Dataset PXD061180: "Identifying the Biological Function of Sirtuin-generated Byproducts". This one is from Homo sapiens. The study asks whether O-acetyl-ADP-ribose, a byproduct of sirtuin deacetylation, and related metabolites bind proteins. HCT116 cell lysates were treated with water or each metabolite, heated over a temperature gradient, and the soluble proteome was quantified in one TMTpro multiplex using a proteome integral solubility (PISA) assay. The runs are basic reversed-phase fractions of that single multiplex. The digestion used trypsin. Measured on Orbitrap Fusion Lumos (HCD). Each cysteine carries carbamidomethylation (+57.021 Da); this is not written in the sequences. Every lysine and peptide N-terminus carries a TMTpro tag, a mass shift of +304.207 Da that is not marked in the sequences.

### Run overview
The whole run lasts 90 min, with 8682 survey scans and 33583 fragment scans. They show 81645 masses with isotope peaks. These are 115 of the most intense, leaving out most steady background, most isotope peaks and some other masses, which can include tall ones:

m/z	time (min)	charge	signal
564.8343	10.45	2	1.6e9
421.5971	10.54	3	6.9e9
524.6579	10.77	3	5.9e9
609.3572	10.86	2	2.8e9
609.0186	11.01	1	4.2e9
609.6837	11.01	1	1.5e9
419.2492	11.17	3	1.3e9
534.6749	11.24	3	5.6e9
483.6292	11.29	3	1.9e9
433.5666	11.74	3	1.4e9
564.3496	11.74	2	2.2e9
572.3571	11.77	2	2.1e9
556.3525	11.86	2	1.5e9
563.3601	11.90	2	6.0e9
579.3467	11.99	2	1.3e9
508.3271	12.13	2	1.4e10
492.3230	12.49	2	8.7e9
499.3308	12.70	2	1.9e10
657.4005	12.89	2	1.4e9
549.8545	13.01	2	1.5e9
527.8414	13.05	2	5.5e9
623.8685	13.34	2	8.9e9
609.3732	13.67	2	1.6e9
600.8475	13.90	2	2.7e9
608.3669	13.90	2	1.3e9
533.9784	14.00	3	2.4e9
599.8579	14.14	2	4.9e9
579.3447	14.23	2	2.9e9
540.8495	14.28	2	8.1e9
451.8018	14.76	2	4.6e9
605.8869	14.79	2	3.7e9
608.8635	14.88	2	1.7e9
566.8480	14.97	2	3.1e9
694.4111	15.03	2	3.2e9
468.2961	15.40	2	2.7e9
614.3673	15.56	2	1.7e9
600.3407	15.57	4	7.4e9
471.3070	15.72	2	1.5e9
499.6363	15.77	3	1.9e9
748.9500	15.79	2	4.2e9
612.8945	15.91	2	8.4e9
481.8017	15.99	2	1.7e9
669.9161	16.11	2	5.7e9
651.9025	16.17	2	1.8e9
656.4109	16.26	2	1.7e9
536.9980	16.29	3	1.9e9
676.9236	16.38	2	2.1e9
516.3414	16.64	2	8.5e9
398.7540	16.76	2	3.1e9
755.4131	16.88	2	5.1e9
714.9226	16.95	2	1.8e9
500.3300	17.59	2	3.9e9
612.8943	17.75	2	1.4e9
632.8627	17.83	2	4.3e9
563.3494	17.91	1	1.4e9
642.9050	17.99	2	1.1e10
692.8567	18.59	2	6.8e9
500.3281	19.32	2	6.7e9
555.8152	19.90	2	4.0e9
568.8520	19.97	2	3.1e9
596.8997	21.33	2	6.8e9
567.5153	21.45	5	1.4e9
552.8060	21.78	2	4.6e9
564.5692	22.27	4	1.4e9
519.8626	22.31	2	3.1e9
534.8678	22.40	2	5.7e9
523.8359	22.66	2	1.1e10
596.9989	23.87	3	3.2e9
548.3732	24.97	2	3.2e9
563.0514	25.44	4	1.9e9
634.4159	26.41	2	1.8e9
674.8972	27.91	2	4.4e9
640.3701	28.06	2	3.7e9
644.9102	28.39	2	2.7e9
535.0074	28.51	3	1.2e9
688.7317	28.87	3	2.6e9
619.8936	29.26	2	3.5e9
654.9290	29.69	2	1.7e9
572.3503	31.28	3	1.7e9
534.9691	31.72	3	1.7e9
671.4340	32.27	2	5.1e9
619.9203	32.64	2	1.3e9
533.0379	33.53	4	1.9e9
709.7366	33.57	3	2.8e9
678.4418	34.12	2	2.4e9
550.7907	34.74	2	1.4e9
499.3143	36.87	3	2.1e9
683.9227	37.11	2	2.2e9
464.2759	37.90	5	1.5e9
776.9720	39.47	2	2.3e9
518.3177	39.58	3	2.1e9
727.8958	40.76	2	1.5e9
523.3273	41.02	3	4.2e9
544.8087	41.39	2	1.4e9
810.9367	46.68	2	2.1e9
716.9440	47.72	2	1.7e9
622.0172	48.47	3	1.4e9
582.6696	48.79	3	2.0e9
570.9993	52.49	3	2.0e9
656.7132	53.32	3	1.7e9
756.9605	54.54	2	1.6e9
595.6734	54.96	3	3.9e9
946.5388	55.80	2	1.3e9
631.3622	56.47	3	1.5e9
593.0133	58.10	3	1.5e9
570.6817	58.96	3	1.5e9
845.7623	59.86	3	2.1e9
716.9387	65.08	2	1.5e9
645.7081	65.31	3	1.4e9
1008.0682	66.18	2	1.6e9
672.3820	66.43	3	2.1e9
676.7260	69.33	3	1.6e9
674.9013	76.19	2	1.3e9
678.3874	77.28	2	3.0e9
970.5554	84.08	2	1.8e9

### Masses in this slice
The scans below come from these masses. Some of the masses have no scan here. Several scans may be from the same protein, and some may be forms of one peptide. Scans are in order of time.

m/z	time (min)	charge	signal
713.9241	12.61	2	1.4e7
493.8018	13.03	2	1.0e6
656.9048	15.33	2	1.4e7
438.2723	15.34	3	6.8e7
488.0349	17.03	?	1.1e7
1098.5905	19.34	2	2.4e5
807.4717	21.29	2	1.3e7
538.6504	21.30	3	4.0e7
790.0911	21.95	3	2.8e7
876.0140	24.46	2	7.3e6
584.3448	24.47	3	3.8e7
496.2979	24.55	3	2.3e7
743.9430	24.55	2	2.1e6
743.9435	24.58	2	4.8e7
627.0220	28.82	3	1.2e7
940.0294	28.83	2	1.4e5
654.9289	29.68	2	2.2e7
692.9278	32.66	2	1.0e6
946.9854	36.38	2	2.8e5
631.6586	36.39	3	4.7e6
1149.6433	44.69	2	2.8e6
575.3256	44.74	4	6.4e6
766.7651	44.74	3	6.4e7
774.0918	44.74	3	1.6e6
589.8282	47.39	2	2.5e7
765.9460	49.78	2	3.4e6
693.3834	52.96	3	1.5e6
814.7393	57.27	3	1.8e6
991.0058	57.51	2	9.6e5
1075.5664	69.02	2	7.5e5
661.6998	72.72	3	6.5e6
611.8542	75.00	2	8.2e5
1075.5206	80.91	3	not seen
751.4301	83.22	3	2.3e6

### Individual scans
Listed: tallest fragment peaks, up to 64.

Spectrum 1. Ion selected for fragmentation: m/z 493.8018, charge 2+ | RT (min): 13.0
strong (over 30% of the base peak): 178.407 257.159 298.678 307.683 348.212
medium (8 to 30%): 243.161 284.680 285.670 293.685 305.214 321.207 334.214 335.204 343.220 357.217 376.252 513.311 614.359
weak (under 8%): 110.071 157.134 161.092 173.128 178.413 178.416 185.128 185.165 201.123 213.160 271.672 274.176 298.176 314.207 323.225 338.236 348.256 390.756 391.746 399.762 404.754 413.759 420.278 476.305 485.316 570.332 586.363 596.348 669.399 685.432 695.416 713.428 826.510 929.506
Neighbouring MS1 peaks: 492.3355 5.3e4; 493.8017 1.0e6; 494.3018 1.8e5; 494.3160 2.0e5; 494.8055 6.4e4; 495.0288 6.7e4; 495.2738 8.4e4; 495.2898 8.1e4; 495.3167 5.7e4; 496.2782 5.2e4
Labelled peaks:
imm H 110.071
y(2)+ 161.092
y(3)+ 274.176
cleaved tag 305.214
internal TVL 314.207
b(4)-H2O++ 348.212
a(1)+ 348.256
b(4)++ 357.217
b(1)+ 376.252
b(5)-H2O++ 404.754
b(5)++ 413.759
a(2)+ 485.316
b(2)+ 513.311
a(3)+ 586.363
b(3)-H2O+ 596.348
b(3)+ 614.359
a(4)+ 685.432
b(4)-H2O+ 695.416
b(4)+ 713.428
b(5)+ 826.510
Sequences that fit:
1. AHTVLAA, probability 0.95
From: Protein THEM6 (THEM6, Q8WUY1)

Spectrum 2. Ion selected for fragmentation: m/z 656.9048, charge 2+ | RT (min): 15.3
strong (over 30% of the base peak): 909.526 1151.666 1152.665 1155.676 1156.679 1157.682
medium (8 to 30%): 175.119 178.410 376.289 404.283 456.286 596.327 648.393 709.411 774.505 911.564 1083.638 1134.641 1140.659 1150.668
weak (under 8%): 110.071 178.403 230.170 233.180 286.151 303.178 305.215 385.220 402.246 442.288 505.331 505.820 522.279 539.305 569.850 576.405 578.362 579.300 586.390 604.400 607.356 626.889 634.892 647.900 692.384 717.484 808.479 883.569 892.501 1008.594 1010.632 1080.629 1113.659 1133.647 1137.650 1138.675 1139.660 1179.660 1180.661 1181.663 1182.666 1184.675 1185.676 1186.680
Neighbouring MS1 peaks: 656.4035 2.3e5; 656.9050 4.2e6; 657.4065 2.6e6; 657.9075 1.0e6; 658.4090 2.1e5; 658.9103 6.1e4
Labelled peaks:
imm H 110.071
y(1)+ 175.119
y(2)-NH3+ 286.151
y(2)+ 303.178
cleaved tag 305.215
a(1)+ 376.289
y(3)-NH3+ 385.220
y(3)+ 402.246
b(1)+ 404.283
b(6)++ 456.286
b(2)+ 505.331
b(7)++ 505.820
y(4)-NH3+ 522.279
y(4)+ 539.305
b(8)++ 569.850
a(3)+ 576.405
y(5)-NH3+ 579.300
b(3)-H2O+ 586.390
y(5)+ 596.327
b(3)+ 604.400
parent-H2O++ 647.900
parent-NH3++ 648.393
y(6)-NH3+ 692.384
y(6)+ 709.411
b(4)+ 717.484
b(5)+ 774.505
y(7)+ 808.479
a(6)+ 883.569
y(8)-NH3+ 892.501
y(8)+ 909.526
b(6)+ 911.564
b(7)+ 1010.632
Sequences that fit:
1. VTVLGHVQR, probability 0.99
From: ATP-dependent 6-phosphofructokinase, liver type (PFKL, P17858) (or a close relative)

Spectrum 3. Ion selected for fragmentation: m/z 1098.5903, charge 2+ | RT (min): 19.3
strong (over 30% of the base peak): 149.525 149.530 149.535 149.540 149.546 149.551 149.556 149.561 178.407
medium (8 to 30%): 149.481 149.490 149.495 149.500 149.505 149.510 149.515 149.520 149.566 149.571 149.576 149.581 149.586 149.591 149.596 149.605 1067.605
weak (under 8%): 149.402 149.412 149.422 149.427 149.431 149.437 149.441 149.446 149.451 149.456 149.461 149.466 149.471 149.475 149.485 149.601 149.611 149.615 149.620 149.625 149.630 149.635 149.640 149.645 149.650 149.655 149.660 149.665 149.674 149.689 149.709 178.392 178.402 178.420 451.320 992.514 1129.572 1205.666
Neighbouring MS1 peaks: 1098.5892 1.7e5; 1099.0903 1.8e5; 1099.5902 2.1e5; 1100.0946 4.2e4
Labelled peaks: none
Sequences that fit: none found

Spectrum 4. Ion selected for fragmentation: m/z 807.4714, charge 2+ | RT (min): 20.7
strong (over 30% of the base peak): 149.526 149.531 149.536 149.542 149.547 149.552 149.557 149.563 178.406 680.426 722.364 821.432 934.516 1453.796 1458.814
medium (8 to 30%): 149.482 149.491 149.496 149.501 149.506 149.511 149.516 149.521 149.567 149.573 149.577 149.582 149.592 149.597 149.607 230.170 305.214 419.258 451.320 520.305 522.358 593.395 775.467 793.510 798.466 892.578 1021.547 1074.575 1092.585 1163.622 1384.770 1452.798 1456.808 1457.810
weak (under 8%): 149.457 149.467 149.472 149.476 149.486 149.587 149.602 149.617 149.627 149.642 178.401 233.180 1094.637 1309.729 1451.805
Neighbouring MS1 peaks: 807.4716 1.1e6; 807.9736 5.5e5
Labelled peaks:
cleaved tag 305.214
b(1)+ 419.258
y(1)+ 451.320
b(2)+ 520.305
y(2)+ 522.358
y(3)+ 593.395
y(4)+ 680.426
b(4)+ 722.364
y(5)+ 793.510
parent-H2O++ 798.466
b(5)+ 821.432
y(6)+ 892.578
b(6)+ 934.516
b(7)+ 1021.547
b(8)-H2O+ 1074.575
b(8)+ 1092.585
y(8)+ 1094.637
b(9)+ 1163.622
Sequences that fit:
1. NTSDVISAAK, probability 0.99
From: Catenin alpha-1 (CTNNA1, P35221)

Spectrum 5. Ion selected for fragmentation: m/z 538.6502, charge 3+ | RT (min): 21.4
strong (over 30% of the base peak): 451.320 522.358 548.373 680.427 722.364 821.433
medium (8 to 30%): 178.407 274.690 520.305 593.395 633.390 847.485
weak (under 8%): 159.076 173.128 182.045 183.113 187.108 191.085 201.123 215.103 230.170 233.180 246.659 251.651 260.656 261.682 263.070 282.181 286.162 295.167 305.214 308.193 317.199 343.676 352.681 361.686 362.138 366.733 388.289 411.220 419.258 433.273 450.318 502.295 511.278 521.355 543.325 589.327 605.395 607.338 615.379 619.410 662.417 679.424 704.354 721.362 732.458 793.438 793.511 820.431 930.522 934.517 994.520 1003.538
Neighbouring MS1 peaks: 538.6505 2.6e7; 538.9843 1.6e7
Same neutral mass as scan 4, in a different charge state. Recurring here: that scan's b(4)+, b(5)+, b(6)+, y(1)+, y(2)+, y(3)+, y(4)+ and y(5)+.
Labelled peaks:
internal SA 159.076
internal IS-CO 173.128
internal IS-H2O 183.113
internal DV-CO 187.108
internal IS 201.123
internal DV 215.103
y(2)++ 261.682
cleaved tag 305.214
b(1)+ 419.258
y(1)+ 451.320
b(2)-H2O+ 502.295
b(2)+ 520.305
y(2)+ 522.358
b(3)-H2O+ 589.327
y(3)+ 593.395
b(3)+ 607.338
y(4)-H2O+ 662.417
y(4)+ 680.427
b(4)-H2O+ 704.354
b(4)+ 722.364
a(5)+ 793.438
y(5)+ 793.511
b(5)+ 821.433
b(6)+ 934.517
b(7)-H2O+ 1003.538
Sequences that fit:
1. NTSDVISAAK, probability 0.99
From: Catenin alpha-1 (CTNNA1, P35221)

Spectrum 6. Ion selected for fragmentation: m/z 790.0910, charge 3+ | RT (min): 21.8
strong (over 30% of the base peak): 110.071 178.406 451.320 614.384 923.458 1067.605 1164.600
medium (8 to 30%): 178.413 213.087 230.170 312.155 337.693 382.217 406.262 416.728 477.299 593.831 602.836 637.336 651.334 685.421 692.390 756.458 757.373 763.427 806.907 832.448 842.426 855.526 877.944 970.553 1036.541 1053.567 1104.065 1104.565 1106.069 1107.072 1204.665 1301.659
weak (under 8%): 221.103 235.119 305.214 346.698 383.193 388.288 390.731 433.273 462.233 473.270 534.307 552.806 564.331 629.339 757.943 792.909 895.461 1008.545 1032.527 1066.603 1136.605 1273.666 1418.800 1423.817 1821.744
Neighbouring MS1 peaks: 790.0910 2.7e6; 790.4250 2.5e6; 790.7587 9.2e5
Labelled peaks:
imm H 110.071
internal PD 213.087
internal HP 235.119
cleaved tag 305.214
internal PDV 312.155
internal PDVA 383.193
b(1)+ 406.262
y(1)+ 451.320
b(2)+ 477.299
y(7)++ 534.307
b(3)+ 564.331
y(8)-H2O++ 593.831
y(8)++ 602.836
y(2)+ 614.384
b(9)++ 651.334
y(3)+ 685.421
b(4)+ 692.390
y(4)+ 756.458
b(11)++ 757.373
b(5)+ 763.427
b(12)++ 806.907
b(13)++ 842.426
y(5)+ 855.526
b(14)++ 877.944
a(6)+ 895.461
b(6)+ 923.458
y(6)+ 970.553
a(7)+ 1008.545
b(7)+ 1036.541
y(7)+ 1067.605
a(8)+ 1136.605
b(8)+ 1164.600
y(8)+ 1204.665
a(9)+ 1273.666
b(9)+ 1301.659
Sequences that fit:
1. TASQACLQHPDVAAYK, probability 0.99
From: Catenin alpha-1 (CTNNA1, P35221)

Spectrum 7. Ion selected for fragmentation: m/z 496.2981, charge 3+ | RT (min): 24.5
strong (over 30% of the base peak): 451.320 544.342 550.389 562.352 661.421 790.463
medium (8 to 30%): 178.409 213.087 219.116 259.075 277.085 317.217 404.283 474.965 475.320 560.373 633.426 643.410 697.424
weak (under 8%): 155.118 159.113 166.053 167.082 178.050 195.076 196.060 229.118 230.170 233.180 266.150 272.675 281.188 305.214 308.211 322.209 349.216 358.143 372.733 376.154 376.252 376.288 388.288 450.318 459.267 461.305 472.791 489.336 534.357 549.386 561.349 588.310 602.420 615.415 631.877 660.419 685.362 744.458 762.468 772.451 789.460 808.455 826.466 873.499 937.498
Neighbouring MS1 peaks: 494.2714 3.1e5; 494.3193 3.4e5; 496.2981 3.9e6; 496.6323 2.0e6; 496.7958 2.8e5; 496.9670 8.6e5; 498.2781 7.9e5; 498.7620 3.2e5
Labelled peaks:
internal VE 229.118
internal EM[Oxidation]-H2O 259.075
internal EM[Oxidation] 277.085
cleaved tag 305.214
y(3)-CH4SO++ 317.217
y(3)++ 349.216
internal VEM[Oxidation]-H2O 358.143
internal VEM[Oxidation] 376.154
a(1)+ 376.288
b(1)+ 404.283
y(1)+ 451.320
parent-CH4SO+++ 474.965
b(2)+ 475.320
a(3)+ 534.357
b(3)-H2O+ 544.342
y(2)+ 550.389
b(3)+ 562.352
a(4)+ 633.426
b(4)-H2O+ 643.410
b(4)+ 661.421
y(3)+ 697.424
a(5)+ 762.468
b(5)-H2O+ 772.451
b(5)+ 790.463
y(4)-H2O+ 808.455
y(4)+ 826.466
b(6)-CH4SO+ 873.499
b(6)+ 937.498
Sequences that fit:
1. VASVEM[Oxidation]VK, probability 0.99
From: Asparagine synthetase [glutamine-hydrolyzing] (ASNS, P08243)

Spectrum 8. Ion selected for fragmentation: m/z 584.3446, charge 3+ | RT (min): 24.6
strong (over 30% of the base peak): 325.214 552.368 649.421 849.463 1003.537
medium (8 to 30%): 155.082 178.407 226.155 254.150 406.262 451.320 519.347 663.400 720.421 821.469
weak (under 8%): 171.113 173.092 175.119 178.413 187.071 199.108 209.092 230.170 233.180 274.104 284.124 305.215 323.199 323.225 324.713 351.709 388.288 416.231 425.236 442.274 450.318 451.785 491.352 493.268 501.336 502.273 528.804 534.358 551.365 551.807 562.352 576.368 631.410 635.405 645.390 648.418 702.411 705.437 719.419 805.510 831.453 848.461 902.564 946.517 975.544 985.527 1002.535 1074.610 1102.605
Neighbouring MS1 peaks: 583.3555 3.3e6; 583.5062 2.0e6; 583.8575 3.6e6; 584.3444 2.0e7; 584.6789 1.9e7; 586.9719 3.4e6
Labelled peaks:
internal PG 155.082
internal IG 171.113
internal GE 187.071
internal PT 199.108
internal PGV 254.150
internal SGE 274.104
internal GEP 284.124
cleaved tag 305.215
y(3)++ 325.214
b(1)+ 406.262
y(1)+ 451.320
y(6)++ 451.785
a(2)+ 491.352
b(2)-H2O+ 501.336
b(2)+ 519.347
y(2)-H2O+ 534.358
y(2)+ 552.368
b(3)+ 576.368
y(3)-H2O+ 631.410
a(4)+ 635.405
b(4)-H2O+ 645.390
y(3)+ 649.421
b(4)+ 663.400
b(5)-H2O+ 702.411
b(5)+ 720.421
y(5)+ 805.510
a(6)+ 821.469
b(6)-H2O+ 831.453
b(6)+ 849.463
y(6)+ 902.564
b(7)+ 946.517
a(8)+ 975.544
b(8)-H2O+ 985.527
b(8)+ 1003.537
a(9)+ 1074.610
b(9)+ 1102.605
Sequences that fit:
1. TIGSGEPGVPTK, probability 0.99
From: RNA-binding protein 26 (RBM26, Q5T8P6)

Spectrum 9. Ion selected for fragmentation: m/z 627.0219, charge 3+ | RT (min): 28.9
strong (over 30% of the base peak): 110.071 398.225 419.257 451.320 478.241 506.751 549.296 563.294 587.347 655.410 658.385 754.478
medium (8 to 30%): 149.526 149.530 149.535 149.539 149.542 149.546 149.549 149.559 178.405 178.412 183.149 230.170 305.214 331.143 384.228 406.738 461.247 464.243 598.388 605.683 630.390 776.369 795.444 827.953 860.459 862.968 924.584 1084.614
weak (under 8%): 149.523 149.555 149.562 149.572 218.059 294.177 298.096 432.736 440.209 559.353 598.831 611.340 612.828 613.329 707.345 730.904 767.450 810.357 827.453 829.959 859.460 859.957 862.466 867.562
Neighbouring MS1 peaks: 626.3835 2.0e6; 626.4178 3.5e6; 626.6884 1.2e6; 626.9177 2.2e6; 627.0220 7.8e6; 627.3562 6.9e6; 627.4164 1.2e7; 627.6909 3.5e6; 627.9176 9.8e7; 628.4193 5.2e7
Labelled peaks:
imm H 110.071
internal CG 218.059
internal HC 298.096
cleaved tag 305.214
internal CGL 331.143
b(5)++ 398.225
b(1)+ 419.257
y(1)+ 451.320
b(6)++ 478.241
b(7)++ 506.751
a(3)+ 559.353
b(8)++ 563.294
b(3)+ 587.347
y(2)+ 598.388
y(8)++ 611.340
b(9)++ 612.828
b(9)++ 13C 613.329
a(4)+ 630.390
y(3)+ 655.410
b(4)+ 658.385
y(11)++ 730.904
y(4)+ 754.478
a(5)+ 767.450
b(5)+ 795.444
y(5)+ 867.562
y(6)+ 924.584
y(7)+ 1084.614
Sequences that fit:
1. NPAAHCGLVGFK, probability 0.99
From: Glutamyl-tRNA(Gln) amidotransferase subunit A, mitochondrial (QRSL1, Q9H0R6)

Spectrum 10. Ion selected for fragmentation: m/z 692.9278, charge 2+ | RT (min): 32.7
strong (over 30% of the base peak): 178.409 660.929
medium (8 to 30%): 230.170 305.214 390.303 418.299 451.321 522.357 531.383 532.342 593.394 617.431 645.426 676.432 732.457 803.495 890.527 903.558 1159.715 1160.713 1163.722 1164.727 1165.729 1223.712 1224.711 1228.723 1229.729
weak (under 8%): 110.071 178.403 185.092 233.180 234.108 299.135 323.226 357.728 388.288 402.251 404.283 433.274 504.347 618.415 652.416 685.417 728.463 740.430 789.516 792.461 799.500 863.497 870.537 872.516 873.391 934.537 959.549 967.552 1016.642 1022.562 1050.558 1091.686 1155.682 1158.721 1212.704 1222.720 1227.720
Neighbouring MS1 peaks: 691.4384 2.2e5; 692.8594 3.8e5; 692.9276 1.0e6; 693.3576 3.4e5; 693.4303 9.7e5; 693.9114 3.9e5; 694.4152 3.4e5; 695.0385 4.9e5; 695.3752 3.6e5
Labelled peaks:
cleaved tag 305.214
a(1)+ 390.303
b(1)+ 418.299
y(1)+ 451.321
a(2)+ 504.347
y(2)+ 522.357
b(2)+ 532.342
y(3)+ 593.394
a(3)+ 617.431
b(3)+ 645.426
parent-CH4SO++ 660.929
y(4)-CH4SO+ 676.432
b(4)-CH4SO+ 728.463
y(4)+ 740.430
y(5)-CH4SO+ 789.516
b(4)+ 792.461
b(5)-CH4SO+ 799.500
b(5)+ 863.497
b(6)-CH4SO+ 870.537
y(6)-CH4SO+ 903.558
b(6)+ 934.537
y(6)+ 967.552
Sequences that fit:
1. LNIM[Oxidation]AAK, probability 0.99
From: Catenin alpha-1 (CTNNA1, P35221)

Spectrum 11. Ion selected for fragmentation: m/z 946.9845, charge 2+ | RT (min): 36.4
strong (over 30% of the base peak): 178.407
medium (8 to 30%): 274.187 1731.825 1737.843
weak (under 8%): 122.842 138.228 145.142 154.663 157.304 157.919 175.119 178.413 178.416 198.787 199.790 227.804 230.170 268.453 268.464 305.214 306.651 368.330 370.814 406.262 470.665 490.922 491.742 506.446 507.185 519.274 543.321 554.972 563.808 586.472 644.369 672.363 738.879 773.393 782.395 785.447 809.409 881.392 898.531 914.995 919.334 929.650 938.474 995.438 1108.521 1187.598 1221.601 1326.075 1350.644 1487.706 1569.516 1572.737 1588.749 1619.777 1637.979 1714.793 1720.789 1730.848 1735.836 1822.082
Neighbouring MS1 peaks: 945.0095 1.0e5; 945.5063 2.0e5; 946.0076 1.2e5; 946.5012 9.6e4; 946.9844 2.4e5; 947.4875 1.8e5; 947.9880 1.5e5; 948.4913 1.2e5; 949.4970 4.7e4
Labelled peaks:
y(1)+ 175.119
y(2)+ 274.187
cleaved tag 305.214
b(1)+ 406.262
b(2)+ 543.321
b(7)++ 563.808
a(3)+ 644.369
b(3)+ 672.363
b(4)+ 785.447
y(7)+ 881.392
b(5)+ 898.531
parent-NH3++ 938.474
y(8)+ 995.438
y(9)+ 1108.521
y(10)+ 1221.601
y(11)+ 1350.644
y(12)+ 1487.706
b(11)+ 1619.777
Sequences that fit:
1. THELLNNFACDVR, probability 0.99
From: Pseudouridylate synthase PUS7L (PUS7L, Q9H0K6)

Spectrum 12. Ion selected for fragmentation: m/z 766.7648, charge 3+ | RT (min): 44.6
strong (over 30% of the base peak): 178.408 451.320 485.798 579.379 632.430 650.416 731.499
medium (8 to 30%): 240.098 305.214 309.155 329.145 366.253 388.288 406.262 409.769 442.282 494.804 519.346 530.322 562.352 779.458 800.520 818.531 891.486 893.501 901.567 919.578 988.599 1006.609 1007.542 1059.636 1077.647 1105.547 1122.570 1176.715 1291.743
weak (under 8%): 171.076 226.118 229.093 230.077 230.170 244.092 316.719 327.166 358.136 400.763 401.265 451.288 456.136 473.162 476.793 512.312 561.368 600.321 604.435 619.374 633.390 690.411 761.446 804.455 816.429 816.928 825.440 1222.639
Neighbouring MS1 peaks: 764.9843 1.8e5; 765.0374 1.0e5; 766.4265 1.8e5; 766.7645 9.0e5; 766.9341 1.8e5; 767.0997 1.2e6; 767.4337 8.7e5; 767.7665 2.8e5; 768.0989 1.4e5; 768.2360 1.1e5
Labelled peaks:
internal NN 229.093
internal DN 230.077
internal NE 244.092
cleaved tag 305.214
internal VDN 329.145
internal NNE 358.136
b(1)+ 406.262
y(1)+ 451.320
internal DNNE 473.162
b(2)+ 519.346
y(2)-H2O+ 561.368
y(2)-NH3+ 562.352
y(2)+ 579.379
a(3)+ 604.435
b(3)+ 632.430
y(3)-NH3+ 633.390
y(3)+ 650.416
b(4)+ 731.499
y(4)-H2O+ 761.446
y(4)+ 779.458
b(5)-H2O+ 800.520
b(5)+ 818.531
y(5)+ 893.501
b(6)-H2O+ 901.567
b(6)+ 919.578
b(7)-H2O+ 988.599
b(7)+ 1006.609
y(6)+ 1007.542
b(8)-H2O+ 1059.636
b(8)+ 1077.647
y(7)-NH3+ 1105.547
y(7)+ 1122.570
b(9)+ 1176.715
b(10)+ 1291.743
Sequences that fit:
1. TLLVSTSAVDNNEAQK, probability 0.99
From: RNA-binding protein 26 (RBM26, Q5T8P6)

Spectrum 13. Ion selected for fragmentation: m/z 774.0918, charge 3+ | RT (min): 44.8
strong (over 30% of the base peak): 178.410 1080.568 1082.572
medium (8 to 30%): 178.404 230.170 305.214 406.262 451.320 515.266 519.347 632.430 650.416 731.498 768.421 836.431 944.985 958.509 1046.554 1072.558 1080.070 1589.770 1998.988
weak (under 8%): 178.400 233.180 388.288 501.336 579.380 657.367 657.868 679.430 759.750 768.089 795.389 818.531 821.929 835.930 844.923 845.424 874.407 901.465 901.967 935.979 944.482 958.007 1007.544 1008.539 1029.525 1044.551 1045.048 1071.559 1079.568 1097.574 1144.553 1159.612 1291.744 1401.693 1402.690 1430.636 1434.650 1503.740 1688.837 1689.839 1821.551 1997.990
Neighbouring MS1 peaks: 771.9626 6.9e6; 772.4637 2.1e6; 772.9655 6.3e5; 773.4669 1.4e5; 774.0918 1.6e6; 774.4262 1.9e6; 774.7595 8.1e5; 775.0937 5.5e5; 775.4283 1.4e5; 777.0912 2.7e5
Labelled peaks: none
Sequences that fit: unidentified

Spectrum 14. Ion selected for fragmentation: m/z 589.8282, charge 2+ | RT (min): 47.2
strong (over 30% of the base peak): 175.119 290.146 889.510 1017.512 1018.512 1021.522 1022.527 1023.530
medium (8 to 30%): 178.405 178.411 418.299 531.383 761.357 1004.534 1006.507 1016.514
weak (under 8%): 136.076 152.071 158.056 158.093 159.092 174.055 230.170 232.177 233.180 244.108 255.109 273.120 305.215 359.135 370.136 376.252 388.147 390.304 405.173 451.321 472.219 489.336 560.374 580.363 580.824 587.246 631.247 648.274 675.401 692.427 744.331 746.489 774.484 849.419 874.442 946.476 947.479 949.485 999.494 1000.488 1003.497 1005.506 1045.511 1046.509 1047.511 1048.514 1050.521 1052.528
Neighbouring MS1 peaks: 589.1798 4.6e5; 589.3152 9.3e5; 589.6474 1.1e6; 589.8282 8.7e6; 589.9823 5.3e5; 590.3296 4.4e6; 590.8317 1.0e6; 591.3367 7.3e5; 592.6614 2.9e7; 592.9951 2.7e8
Labelled peaks:
y(1)-NH3+ 158.093
imm W 159.092
y(1)+ 175.119
internal GW 244.108
y(2)-NH3+ 273.120
y(2)+ 290.146
cleaved tag 305.215
internal GWD 359.135
y(3)-NH3+ 388.147
a(1)+ 390.304
y(3)+ 405.173
b(1)+ 418.299
internal LGWD 472.219
b(2)+ 531.383
parent-H2O++ 580.824
y(5)-NH3+ 631.247
y(5)+ 648.274
y(6)-NH3+ 744.331
a(4)+ 746.489
y(6)+ 761.357
b(4)+ 774.484
b(5)+ 889.510
b(6)+ 1004.534
Sequences that fit:
1. LLGWDDR, probability 0.90
From: Protein THEM6 (THEM6, Q8WUY1)

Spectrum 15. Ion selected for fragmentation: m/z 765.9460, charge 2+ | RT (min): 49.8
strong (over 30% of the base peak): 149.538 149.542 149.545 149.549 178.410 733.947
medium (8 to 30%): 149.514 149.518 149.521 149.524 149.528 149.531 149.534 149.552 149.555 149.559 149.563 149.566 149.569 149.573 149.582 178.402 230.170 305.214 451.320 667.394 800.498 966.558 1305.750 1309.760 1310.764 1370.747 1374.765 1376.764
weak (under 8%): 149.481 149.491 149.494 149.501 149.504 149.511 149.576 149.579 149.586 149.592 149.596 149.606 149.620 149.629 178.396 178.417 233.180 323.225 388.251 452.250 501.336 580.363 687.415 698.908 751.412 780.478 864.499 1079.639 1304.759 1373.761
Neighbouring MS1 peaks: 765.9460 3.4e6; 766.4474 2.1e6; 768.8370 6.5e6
Labelled peaks:
cleaved tag 305.214
y(1)+ 451.320
b(1)+ 452.250
b(2)-CH4SO+ 501.336
y(2)+ 580.363
y(3)+ 667.394
b(3)-CH4SO+ 687.415
parent-CH4SO++ 733.947
b(3)+ 751.412
y(4)+ 780.478
b(4)-CH4SO+ 800.498
b(4)+ 864.499
y(5)+ 966.558
y(6)+ 1079.639
Sequences that fit:
1. M[Oxidation]LWLSEK, probability 0.90
From: ATP-dependent 6-phosphofructokinase, liver type (PFKL, P17858)

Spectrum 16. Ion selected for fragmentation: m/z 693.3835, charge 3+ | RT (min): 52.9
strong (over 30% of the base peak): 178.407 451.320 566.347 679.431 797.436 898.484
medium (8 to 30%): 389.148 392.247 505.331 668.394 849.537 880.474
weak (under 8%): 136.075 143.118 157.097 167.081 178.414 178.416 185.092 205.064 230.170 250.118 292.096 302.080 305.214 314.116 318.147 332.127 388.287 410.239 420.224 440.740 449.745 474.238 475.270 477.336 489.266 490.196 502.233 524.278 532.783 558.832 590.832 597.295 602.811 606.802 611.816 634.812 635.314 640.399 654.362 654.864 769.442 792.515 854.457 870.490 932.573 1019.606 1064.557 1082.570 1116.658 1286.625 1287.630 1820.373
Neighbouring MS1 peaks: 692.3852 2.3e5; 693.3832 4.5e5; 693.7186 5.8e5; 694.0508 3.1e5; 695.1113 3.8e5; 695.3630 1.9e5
Labelled peaks:
imm Y 136.075
internal PS-CO 157.097
internal PS-H2O 167.081
internal PS 185.092
internal M[Oxidation]G 205.064
internal SM[Oxidation]G 292.096
cleaved tag 305.214
internal PSM[Oxidation]-H2O 314.116
internal M[Oxidation]GL 318.147
internal PSM[Oxidation] 332.127
internal PSM[Oxidation]G 389.148
b(1)+ 392.247
y(1)+ 451.320
a(2)+ 477.336
internal PSM[Oxidation]GL 502.233
b(2)+ 505.331
y(8)-CH4SO++ 558.832
y(2)+ 566.347
y(8)++ 590.832
a(3)+ 640.399
b(3)+ 668.394
y(3)+ 679.431
a(4)+ 769.442
y(4)+ 792.515
b(4)+ 797.436
y(5)+ 849.537
a(5)+ 870.490
b(5)-H2O+ 880.474
b(5)+ 898.484
y(6)-CH4SO+ 932.573
y(7)-CH4SO+ 1019.606
b(7)-H2O+ 1064.557
b(7)+ 1082.570
y(8)-CH4SO+ 1116.658
b(9)+ 1286.625
b(9)+ 13C 1287.630
Sequences that fit:
1. SIYETPSM[Oxidation]GLLDK, probability 0.99
From: Eukaryotic translation initiation factor 3 subunit B (EIF3B, P55884)

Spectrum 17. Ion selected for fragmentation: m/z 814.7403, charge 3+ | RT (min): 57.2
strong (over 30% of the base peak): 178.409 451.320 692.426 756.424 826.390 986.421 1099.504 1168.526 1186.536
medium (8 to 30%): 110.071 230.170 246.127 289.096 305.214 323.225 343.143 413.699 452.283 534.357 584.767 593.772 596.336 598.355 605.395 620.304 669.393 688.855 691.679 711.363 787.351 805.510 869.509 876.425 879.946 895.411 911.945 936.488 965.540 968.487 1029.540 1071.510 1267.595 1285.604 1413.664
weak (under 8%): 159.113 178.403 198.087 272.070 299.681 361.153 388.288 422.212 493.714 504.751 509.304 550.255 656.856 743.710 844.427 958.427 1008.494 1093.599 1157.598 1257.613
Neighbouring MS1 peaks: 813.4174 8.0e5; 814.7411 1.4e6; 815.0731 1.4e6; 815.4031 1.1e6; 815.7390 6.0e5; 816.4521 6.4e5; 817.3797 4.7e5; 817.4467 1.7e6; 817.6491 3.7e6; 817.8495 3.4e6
Labelled peaks:
internal QC 289.096
y(2)++ 299.681
cleaved tag 305.214
internal CLS-H2O 343.143
internal CLS 361.153
y(1)+ 451.320
b(1)+ 452.283
b(2)+ 509.304
y(2)-CH4SO+ 534.357
b(3)+ 596.336
y(2)+ 598.355
y(3)-CH4SO+ 605.395
y(3)+ 669.393
y(4)-CH4SO+ 692.426
b(4)+ 711.363
y(4)+ 756.424
y(5)-CH4SO+ 805.510
b(5)+ 826.390
y(5)+ 869.509
a(6)+ 958.427
y(6)-CH4SO+ 965.540
b(6)+ 986.421
y(6)+ 1029.540
a(7)+ 1071.510
y(7)-CH4SO+ 1093.599
b(7)+ 1099.504
y(7)+ 1157.598
b(8)-H2O+ 1168.526
b(8)+ 1186.536
a(9)+ 1257.613
b(9)-H2O+ 1267.595
b(9)+ 1285.604
b(10)+ 1413.664
Sequences that fit:
1. FGSDDCLSVQCLSAM[Oxidation]K, probability 0.99
From: Asparagine synthetase [glutamine-hydrolyzing] (ASNS, P08243)

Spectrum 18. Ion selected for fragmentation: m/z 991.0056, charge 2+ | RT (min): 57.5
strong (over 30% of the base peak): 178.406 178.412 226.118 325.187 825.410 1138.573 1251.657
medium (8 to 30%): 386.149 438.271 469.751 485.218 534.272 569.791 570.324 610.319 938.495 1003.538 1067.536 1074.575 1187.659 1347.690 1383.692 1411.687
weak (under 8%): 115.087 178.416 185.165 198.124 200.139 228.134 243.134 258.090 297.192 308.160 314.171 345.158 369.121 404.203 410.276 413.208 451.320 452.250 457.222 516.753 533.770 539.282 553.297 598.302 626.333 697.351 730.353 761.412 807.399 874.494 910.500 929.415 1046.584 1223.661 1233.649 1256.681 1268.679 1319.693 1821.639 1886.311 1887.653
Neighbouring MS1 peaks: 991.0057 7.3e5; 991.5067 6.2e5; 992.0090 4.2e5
Labelled peaks:
y(2)-H2O+ 228.134
internal LEA 314.171
internal PQV 325.187
internal ALC 345.158
internal CPQ 386.149
internal PQVI 438.271
b(1)+ 452.250
internal CPQV 485.218
b(2)+ 539.282
y(5)-NH3+ 553.297
y(5)+ 570.324
b(3)+ 610.319
b(4)+ 697.351
y(6)+ 730.353
b(5)-CH4SO+ 761.412
b(5)-H2O+ 807.399
b(5)+ 825.410
b(6)-CH4SO+ 874.494
a(6)+ 910.500
b(6)+ 938.495
b(7)-CH4SO+ 1003.538
b(7)+ 1067.536
b(8)-CH4SO+ 1074.575
b(8)+ 1138.573
b(9)-CH4SO+ 1187.659
a(9)+ 1223.661
b(9)-H2O+ 1233.649
b(9)+ 1251.657
b(10)-CH4SO+ 1347.690
a(10)+ 1383.692
b(10)+ 1411.687
Sequences that fit:
1. M[Oxidation]SASQLEALCPQVIN, probability 0.99
From: Catenin alpha-1 (CTNNA1, P35221)

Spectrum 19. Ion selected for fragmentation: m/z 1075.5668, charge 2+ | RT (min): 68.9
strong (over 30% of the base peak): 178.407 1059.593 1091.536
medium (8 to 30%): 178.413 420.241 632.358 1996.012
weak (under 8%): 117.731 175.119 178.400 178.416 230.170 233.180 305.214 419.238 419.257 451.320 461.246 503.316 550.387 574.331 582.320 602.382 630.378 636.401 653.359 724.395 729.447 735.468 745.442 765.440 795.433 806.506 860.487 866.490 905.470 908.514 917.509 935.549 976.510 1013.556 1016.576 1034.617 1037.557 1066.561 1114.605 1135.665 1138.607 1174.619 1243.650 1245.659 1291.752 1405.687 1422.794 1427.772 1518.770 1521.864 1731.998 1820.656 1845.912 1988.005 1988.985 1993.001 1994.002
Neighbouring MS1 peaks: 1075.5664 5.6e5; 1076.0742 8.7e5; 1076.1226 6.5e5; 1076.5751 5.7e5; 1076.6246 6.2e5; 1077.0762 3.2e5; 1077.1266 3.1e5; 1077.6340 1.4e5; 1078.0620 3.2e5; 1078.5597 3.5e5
Labelled peaks:
y(1)+ 175.119
cleaved tag 305.214
y(5)+ 461.246
b(2)+ 503.316
y(6)+ 574.331
b(3)+ 632.358
b(4)+ 745.442
b(5)+ 905.470
b(6)+ 976.510
y(10)+ 1059.593
parent-H2O++ 1066.561
b(7)+ 1091.536
y(11)+ 1174.619
y(12)+ 1245.659
y(13)+ 1405.687
y(14)+ 1518.770
Sequences that fit:
1. PTEICADPQFIIGGATR, probability 0.99
From: Calpain-2 catalytic subunit (CAPN2, P17655)

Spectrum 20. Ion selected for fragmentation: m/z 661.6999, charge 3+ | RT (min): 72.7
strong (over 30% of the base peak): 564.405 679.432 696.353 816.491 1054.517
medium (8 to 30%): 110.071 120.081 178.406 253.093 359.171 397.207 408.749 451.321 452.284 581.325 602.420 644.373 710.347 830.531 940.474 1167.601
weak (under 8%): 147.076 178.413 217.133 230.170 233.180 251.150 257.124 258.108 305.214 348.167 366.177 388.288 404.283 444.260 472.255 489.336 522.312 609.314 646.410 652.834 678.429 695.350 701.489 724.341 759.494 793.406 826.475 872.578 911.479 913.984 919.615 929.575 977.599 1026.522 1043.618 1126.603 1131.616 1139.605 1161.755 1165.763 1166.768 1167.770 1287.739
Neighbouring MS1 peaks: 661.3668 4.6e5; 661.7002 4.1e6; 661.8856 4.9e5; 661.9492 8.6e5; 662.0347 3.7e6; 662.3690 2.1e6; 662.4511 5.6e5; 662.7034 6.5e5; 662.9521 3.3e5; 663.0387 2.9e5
Labelled peaks:
imm H 110.071
imm F 120.081
internal IH 251.150
internal HD 253.093
cleaved tag 305.214
internal PFN 359.171
internal IHD 366.177
y(4)++ 408.749
y(1)+ 451.321
b(1)+ 452.284
internal PFNI 472.255
y(6)++ 522.312
y(2)+ 564.405
b(2)+ 581.325
internal PFNIH 609.314
y(8)++ 644.373
b(8)++ 652.834
y(3)+ 679.432
b(3)+ 696.353
b(9)++ 710.347
internal PFNIHD 724.341
b(4)+ 793.406
y(4)+ 816.491
y(5)+ 929.575
b(5)+ 940.474
a(6)+ 1026.522
y(6)+ 1043.618
b(6)+ 1054.517
a(7)+ 1139.605
b(7)+ 1167.601
y(8)+ 1287.739
Sequences that fit:
1. FEDPFNIHDLK, probability 0.99
From: ATP-dependent 6-phosphofructokinase, liver type (PFKL, P17858)

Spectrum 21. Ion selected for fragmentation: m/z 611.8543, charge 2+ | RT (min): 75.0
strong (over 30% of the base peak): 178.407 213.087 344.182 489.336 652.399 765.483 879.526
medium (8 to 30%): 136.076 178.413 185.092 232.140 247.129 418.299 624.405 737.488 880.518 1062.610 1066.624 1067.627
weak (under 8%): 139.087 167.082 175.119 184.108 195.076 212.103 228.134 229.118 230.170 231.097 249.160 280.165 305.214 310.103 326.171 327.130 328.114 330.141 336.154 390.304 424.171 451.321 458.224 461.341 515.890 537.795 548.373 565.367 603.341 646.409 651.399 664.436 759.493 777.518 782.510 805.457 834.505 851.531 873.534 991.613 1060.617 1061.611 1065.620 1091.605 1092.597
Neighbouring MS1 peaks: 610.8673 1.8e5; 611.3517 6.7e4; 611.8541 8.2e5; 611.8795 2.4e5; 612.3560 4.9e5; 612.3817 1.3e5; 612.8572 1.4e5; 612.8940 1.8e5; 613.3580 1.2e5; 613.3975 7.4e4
Labelled peaks:
imm Y 136.076
internal NP-CO 184.108
internal PD-CO 185.092
internal NP 212.103
internal PD 213.087
internal IN 228.134
y(2)-H2O+ 229.118
y(2)+ 247.129
cleaved tag 305.214
y(3)-H2O+ 326.171
internal NPD 327.130
y(3)+ 344.182
a(1)+ 390.304
b(1)+ 418.299
y(4)+ 458.224
a(2)+ 461.341
b(2)+ 489.336
parent-NH3++ 603.341
a(3)+ 624.405
b(3)+ 652.399
a(4)+ 737.488
b(4)+ 765.483
a(5)+ 851.531
b(5)+ 879.526
b(7)+ 1091.605
Sequences that fit:
1. LAYINPDL, probability 0.99
From: Stress-induced-phosphoprotein 1 (STIP1, P31948)

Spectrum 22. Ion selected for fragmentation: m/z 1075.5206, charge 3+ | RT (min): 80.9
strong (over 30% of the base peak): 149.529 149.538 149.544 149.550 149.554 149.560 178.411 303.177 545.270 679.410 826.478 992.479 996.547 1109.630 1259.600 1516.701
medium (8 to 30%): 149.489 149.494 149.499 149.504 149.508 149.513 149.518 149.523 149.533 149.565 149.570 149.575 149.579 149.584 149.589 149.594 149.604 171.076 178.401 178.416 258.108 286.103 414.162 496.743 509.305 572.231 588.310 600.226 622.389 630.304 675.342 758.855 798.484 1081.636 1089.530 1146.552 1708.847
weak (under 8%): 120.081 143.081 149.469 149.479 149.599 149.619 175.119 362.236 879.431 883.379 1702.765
Labelled peaks:
imm F 120.081
internal P[Oxidation]G-CO 143.081
internal P[Oxidation]G 171.076
y(1)+ 175.119
internal P[Oxidation]GS 258.108
internal P[Oxidation]GD 286.103
y(3)+ 303.177
b(1)+ 362.236
internal P[Oxidation]GDQ 414.162
y(10)++ 496.743
b(2)+ 509.305
y(11)++ 545.270
y(6)+ 588.310
internal P[Oxidation]GDQGE 600.226
b(3)+ 622.389
y(13)++ 630.304
y(7)+ 675.342
b(4)+ 679.410
y(16)++ 758.855
a(5)+ 798.484
b(5)+ 826.478
y(9)+ 879.431
y(10)+ 992.479
b(7)+ 996.547
a(8)+ 1081.636
y(11)+ 1089.530
b(8)+ 1109.630
y(12)+ 1146.552
y(13)+ 1259.600
y(16)+ 1516.701
y(18)+ 1702.765
b(14)+ 1708.847
Sequences that fit:
1. GFIGFP[Oxidation]GLP[Oxidation]GDQGEP[Oxidation]GSP[Oxidation]GPP[Oxidation]GFSGIDGAR, probability 0.75
From: Collagen alpha-4(IV) chain (COL4A4, P53420), if the peptide is right

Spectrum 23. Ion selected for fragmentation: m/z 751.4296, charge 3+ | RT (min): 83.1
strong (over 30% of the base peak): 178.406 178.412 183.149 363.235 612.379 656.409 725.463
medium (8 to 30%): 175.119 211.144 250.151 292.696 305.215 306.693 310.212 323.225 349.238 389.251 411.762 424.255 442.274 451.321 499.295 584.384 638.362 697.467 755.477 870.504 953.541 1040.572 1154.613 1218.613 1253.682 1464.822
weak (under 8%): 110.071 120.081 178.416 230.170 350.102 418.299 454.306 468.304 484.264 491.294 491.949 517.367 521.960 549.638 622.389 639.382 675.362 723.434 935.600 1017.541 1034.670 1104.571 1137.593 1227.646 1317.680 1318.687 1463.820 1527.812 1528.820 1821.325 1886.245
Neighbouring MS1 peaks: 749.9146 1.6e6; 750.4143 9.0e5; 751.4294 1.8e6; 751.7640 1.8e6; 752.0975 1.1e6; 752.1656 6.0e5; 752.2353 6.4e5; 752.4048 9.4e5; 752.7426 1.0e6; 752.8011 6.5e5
Labelled peaks:
imm H 110.071
y(1)+ 175.119
internal IP-CO 183.149
internal IP 211.144
b(2)++ 250.151
cleaved tag 305.215
b(3)++ 306.693
internal PLV 310.212
internal SM[Oxidation]D 350.102
b(4)++ 363.235
y(3)+ 389.251
b(5)++ 411.762
internal PLVN 424.255
b(1)+ 442.274
b(6)++ 468.304
b(2)+ 499.295
a(3)+ 584.384
b(3)+ 612.379
y(6)-NH3+ 639.382
y(6)+ 656.409
a(4)+ 697.467
b(4)+ 725.463
y(7)+ 755.477
y(8)+ 870.504
b(6)+ 935.600
y(9)-CH4SO+ 953.541
y(9)+ 1017.541
b(7)+ 1034.670
y(10)-CH4SO+ 1040.572
y(10)+ 1104.571
y(11)-CH4SO+ 1154.613
y(11)+ 1218.613
y(12)-CH4SO+ 1253.682
y(12)+ 1317.680
y(12)+ 13C 1318.687
y(14)-CH4SO+ 1463.820
y(14)-CH4SO+ 13C 1464.822
y(14)+ 1527.812
y(14)+ 13C 1528.820
Sequences that fit:
1. HGLIPLVNSM[Oxidation]DVPGILTR, probability 0.99
From: Glutamyl-tRNA(Gln) amidotransferase subunit A, mitochondrial (QRSL1, Q9H0R6)

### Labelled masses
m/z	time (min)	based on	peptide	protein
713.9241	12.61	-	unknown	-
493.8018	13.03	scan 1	AHTVLAA	THEM6
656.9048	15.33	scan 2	VTVLGHVQR	PFKL (or a close relative)
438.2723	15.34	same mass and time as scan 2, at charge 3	VTVLGHVQR	PFKL (or a close relative)
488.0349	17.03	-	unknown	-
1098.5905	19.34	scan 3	unknown	-
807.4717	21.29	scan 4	NTSDVISAAK	CTNNA1
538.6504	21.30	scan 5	NTSDVISAAK	CTNNA1
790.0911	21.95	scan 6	TASQACLQHPDVAAYK	CTNNA1
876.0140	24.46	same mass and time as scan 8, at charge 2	TIGSGEPGVPTK	RBM26
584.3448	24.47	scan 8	TIGSGEPGVPTK	RBM26
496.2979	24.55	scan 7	VASVEM[Oxidation]VK	ASNS
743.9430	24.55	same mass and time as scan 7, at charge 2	VASVEM[Oxidation]VK	ASNS
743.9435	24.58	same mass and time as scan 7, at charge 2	VASVEM[Oxidation]VK	ASNS
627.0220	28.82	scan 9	NPAAHCGLVGFK	QRSL1
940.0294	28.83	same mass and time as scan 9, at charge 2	NPAAHCGLVGFK	QRSL1
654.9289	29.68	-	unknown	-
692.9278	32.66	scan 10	LNIM[Oxidation]AAK	CTNNA1
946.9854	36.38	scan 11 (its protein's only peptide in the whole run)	THELLNNFACDVR	PUS7L (rests on one peptide)
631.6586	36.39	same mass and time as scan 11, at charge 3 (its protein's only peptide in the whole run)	THELLNNFACDVR	PUS7L (rests on one peptide)
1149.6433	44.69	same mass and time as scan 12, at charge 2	TLLVSTSAVDNNEAQK	RBM26
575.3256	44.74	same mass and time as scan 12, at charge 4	TLLVSTSAVDNNEAQK	RBM26
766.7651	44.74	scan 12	TLLVSTSAVDNNEAQK	RBM26
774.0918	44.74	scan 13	unknown	-
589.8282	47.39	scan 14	LLGWDDR	THEM6
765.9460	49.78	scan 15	M[Oxidation]LWLSEK	PFKL
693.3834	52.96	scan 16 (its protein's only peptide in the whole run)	SIYETPSM[Oxidation]GLLDK	EIF3B (rests on one peptide)
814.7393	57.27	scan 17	FGSDDCLSVQCLSAM[Oxidation]K	ASNS
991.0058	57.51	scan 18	M[Oxidation]SASQLEALCPQVIN	CTNNA1
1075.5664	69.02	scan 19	PTEICADPQFIIGGATR	CAPN2
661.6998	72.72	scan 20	FEDPFNIHDLK	PFKL
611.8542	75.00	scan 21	LAYINPDL	STIP1
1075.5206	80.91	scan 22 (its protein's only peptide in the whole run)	GFIGFP[Oxidation]GLP[Oxidation]GDQGEP[Oxidation]GSP[Oxidation]GPP[Oxidation]GFSGIDGAR (uncertain)	COL4A4, if the peptide is right (rests on one peptide)
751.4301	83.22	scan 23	HGLIPLVNSM[Oxidation]DVPGILTR	QRSL1

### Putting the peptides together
- Scans 1 and 14: 2 peptides of Protein THEM6 (THEM6, Q8WUY1). These scans cover residues 96-102 and 123-129 of its 208 residues.
- Scans 2, 15 and 20: 3 peptides of ATP-dependent 6-phosphofructokinase, liver type (PFKL, P17858). These scans cover residues 293-301, 595-605 and 683-689 of its 780 residues. 1 of the peptides could also come from a close relative.
- Scans 4, 5, 6, 10 and 18: 4 peptides of Catenin alpha-1 (CTNNA1, P35221). These scans cover residues 187-193, 223-238, 452-466 and 738-747 of its 906 residues.
- Scans 7 and 17: 2 peptides of Asparagine synthetase [glutamine-hydrolyzing] (ASNS, P08243). These scans cover residues 8-23 and 196-203 of its 561 residues.
- Scans 8 and 12: 2 peptides of RNA-binding protein 26 (RBM26, Q5T8P6). These scans cover residues 493-504 and 710-725 of its 1007 residues.
- Scans 9 and 23: 2 peptides of Glutamyl-tRNA(Gln) amidotransferase subunit A, mitochondrial (QRSL1, Q9H0R6). These scans cover residues 198-209 and 218-235 of its 528 residues.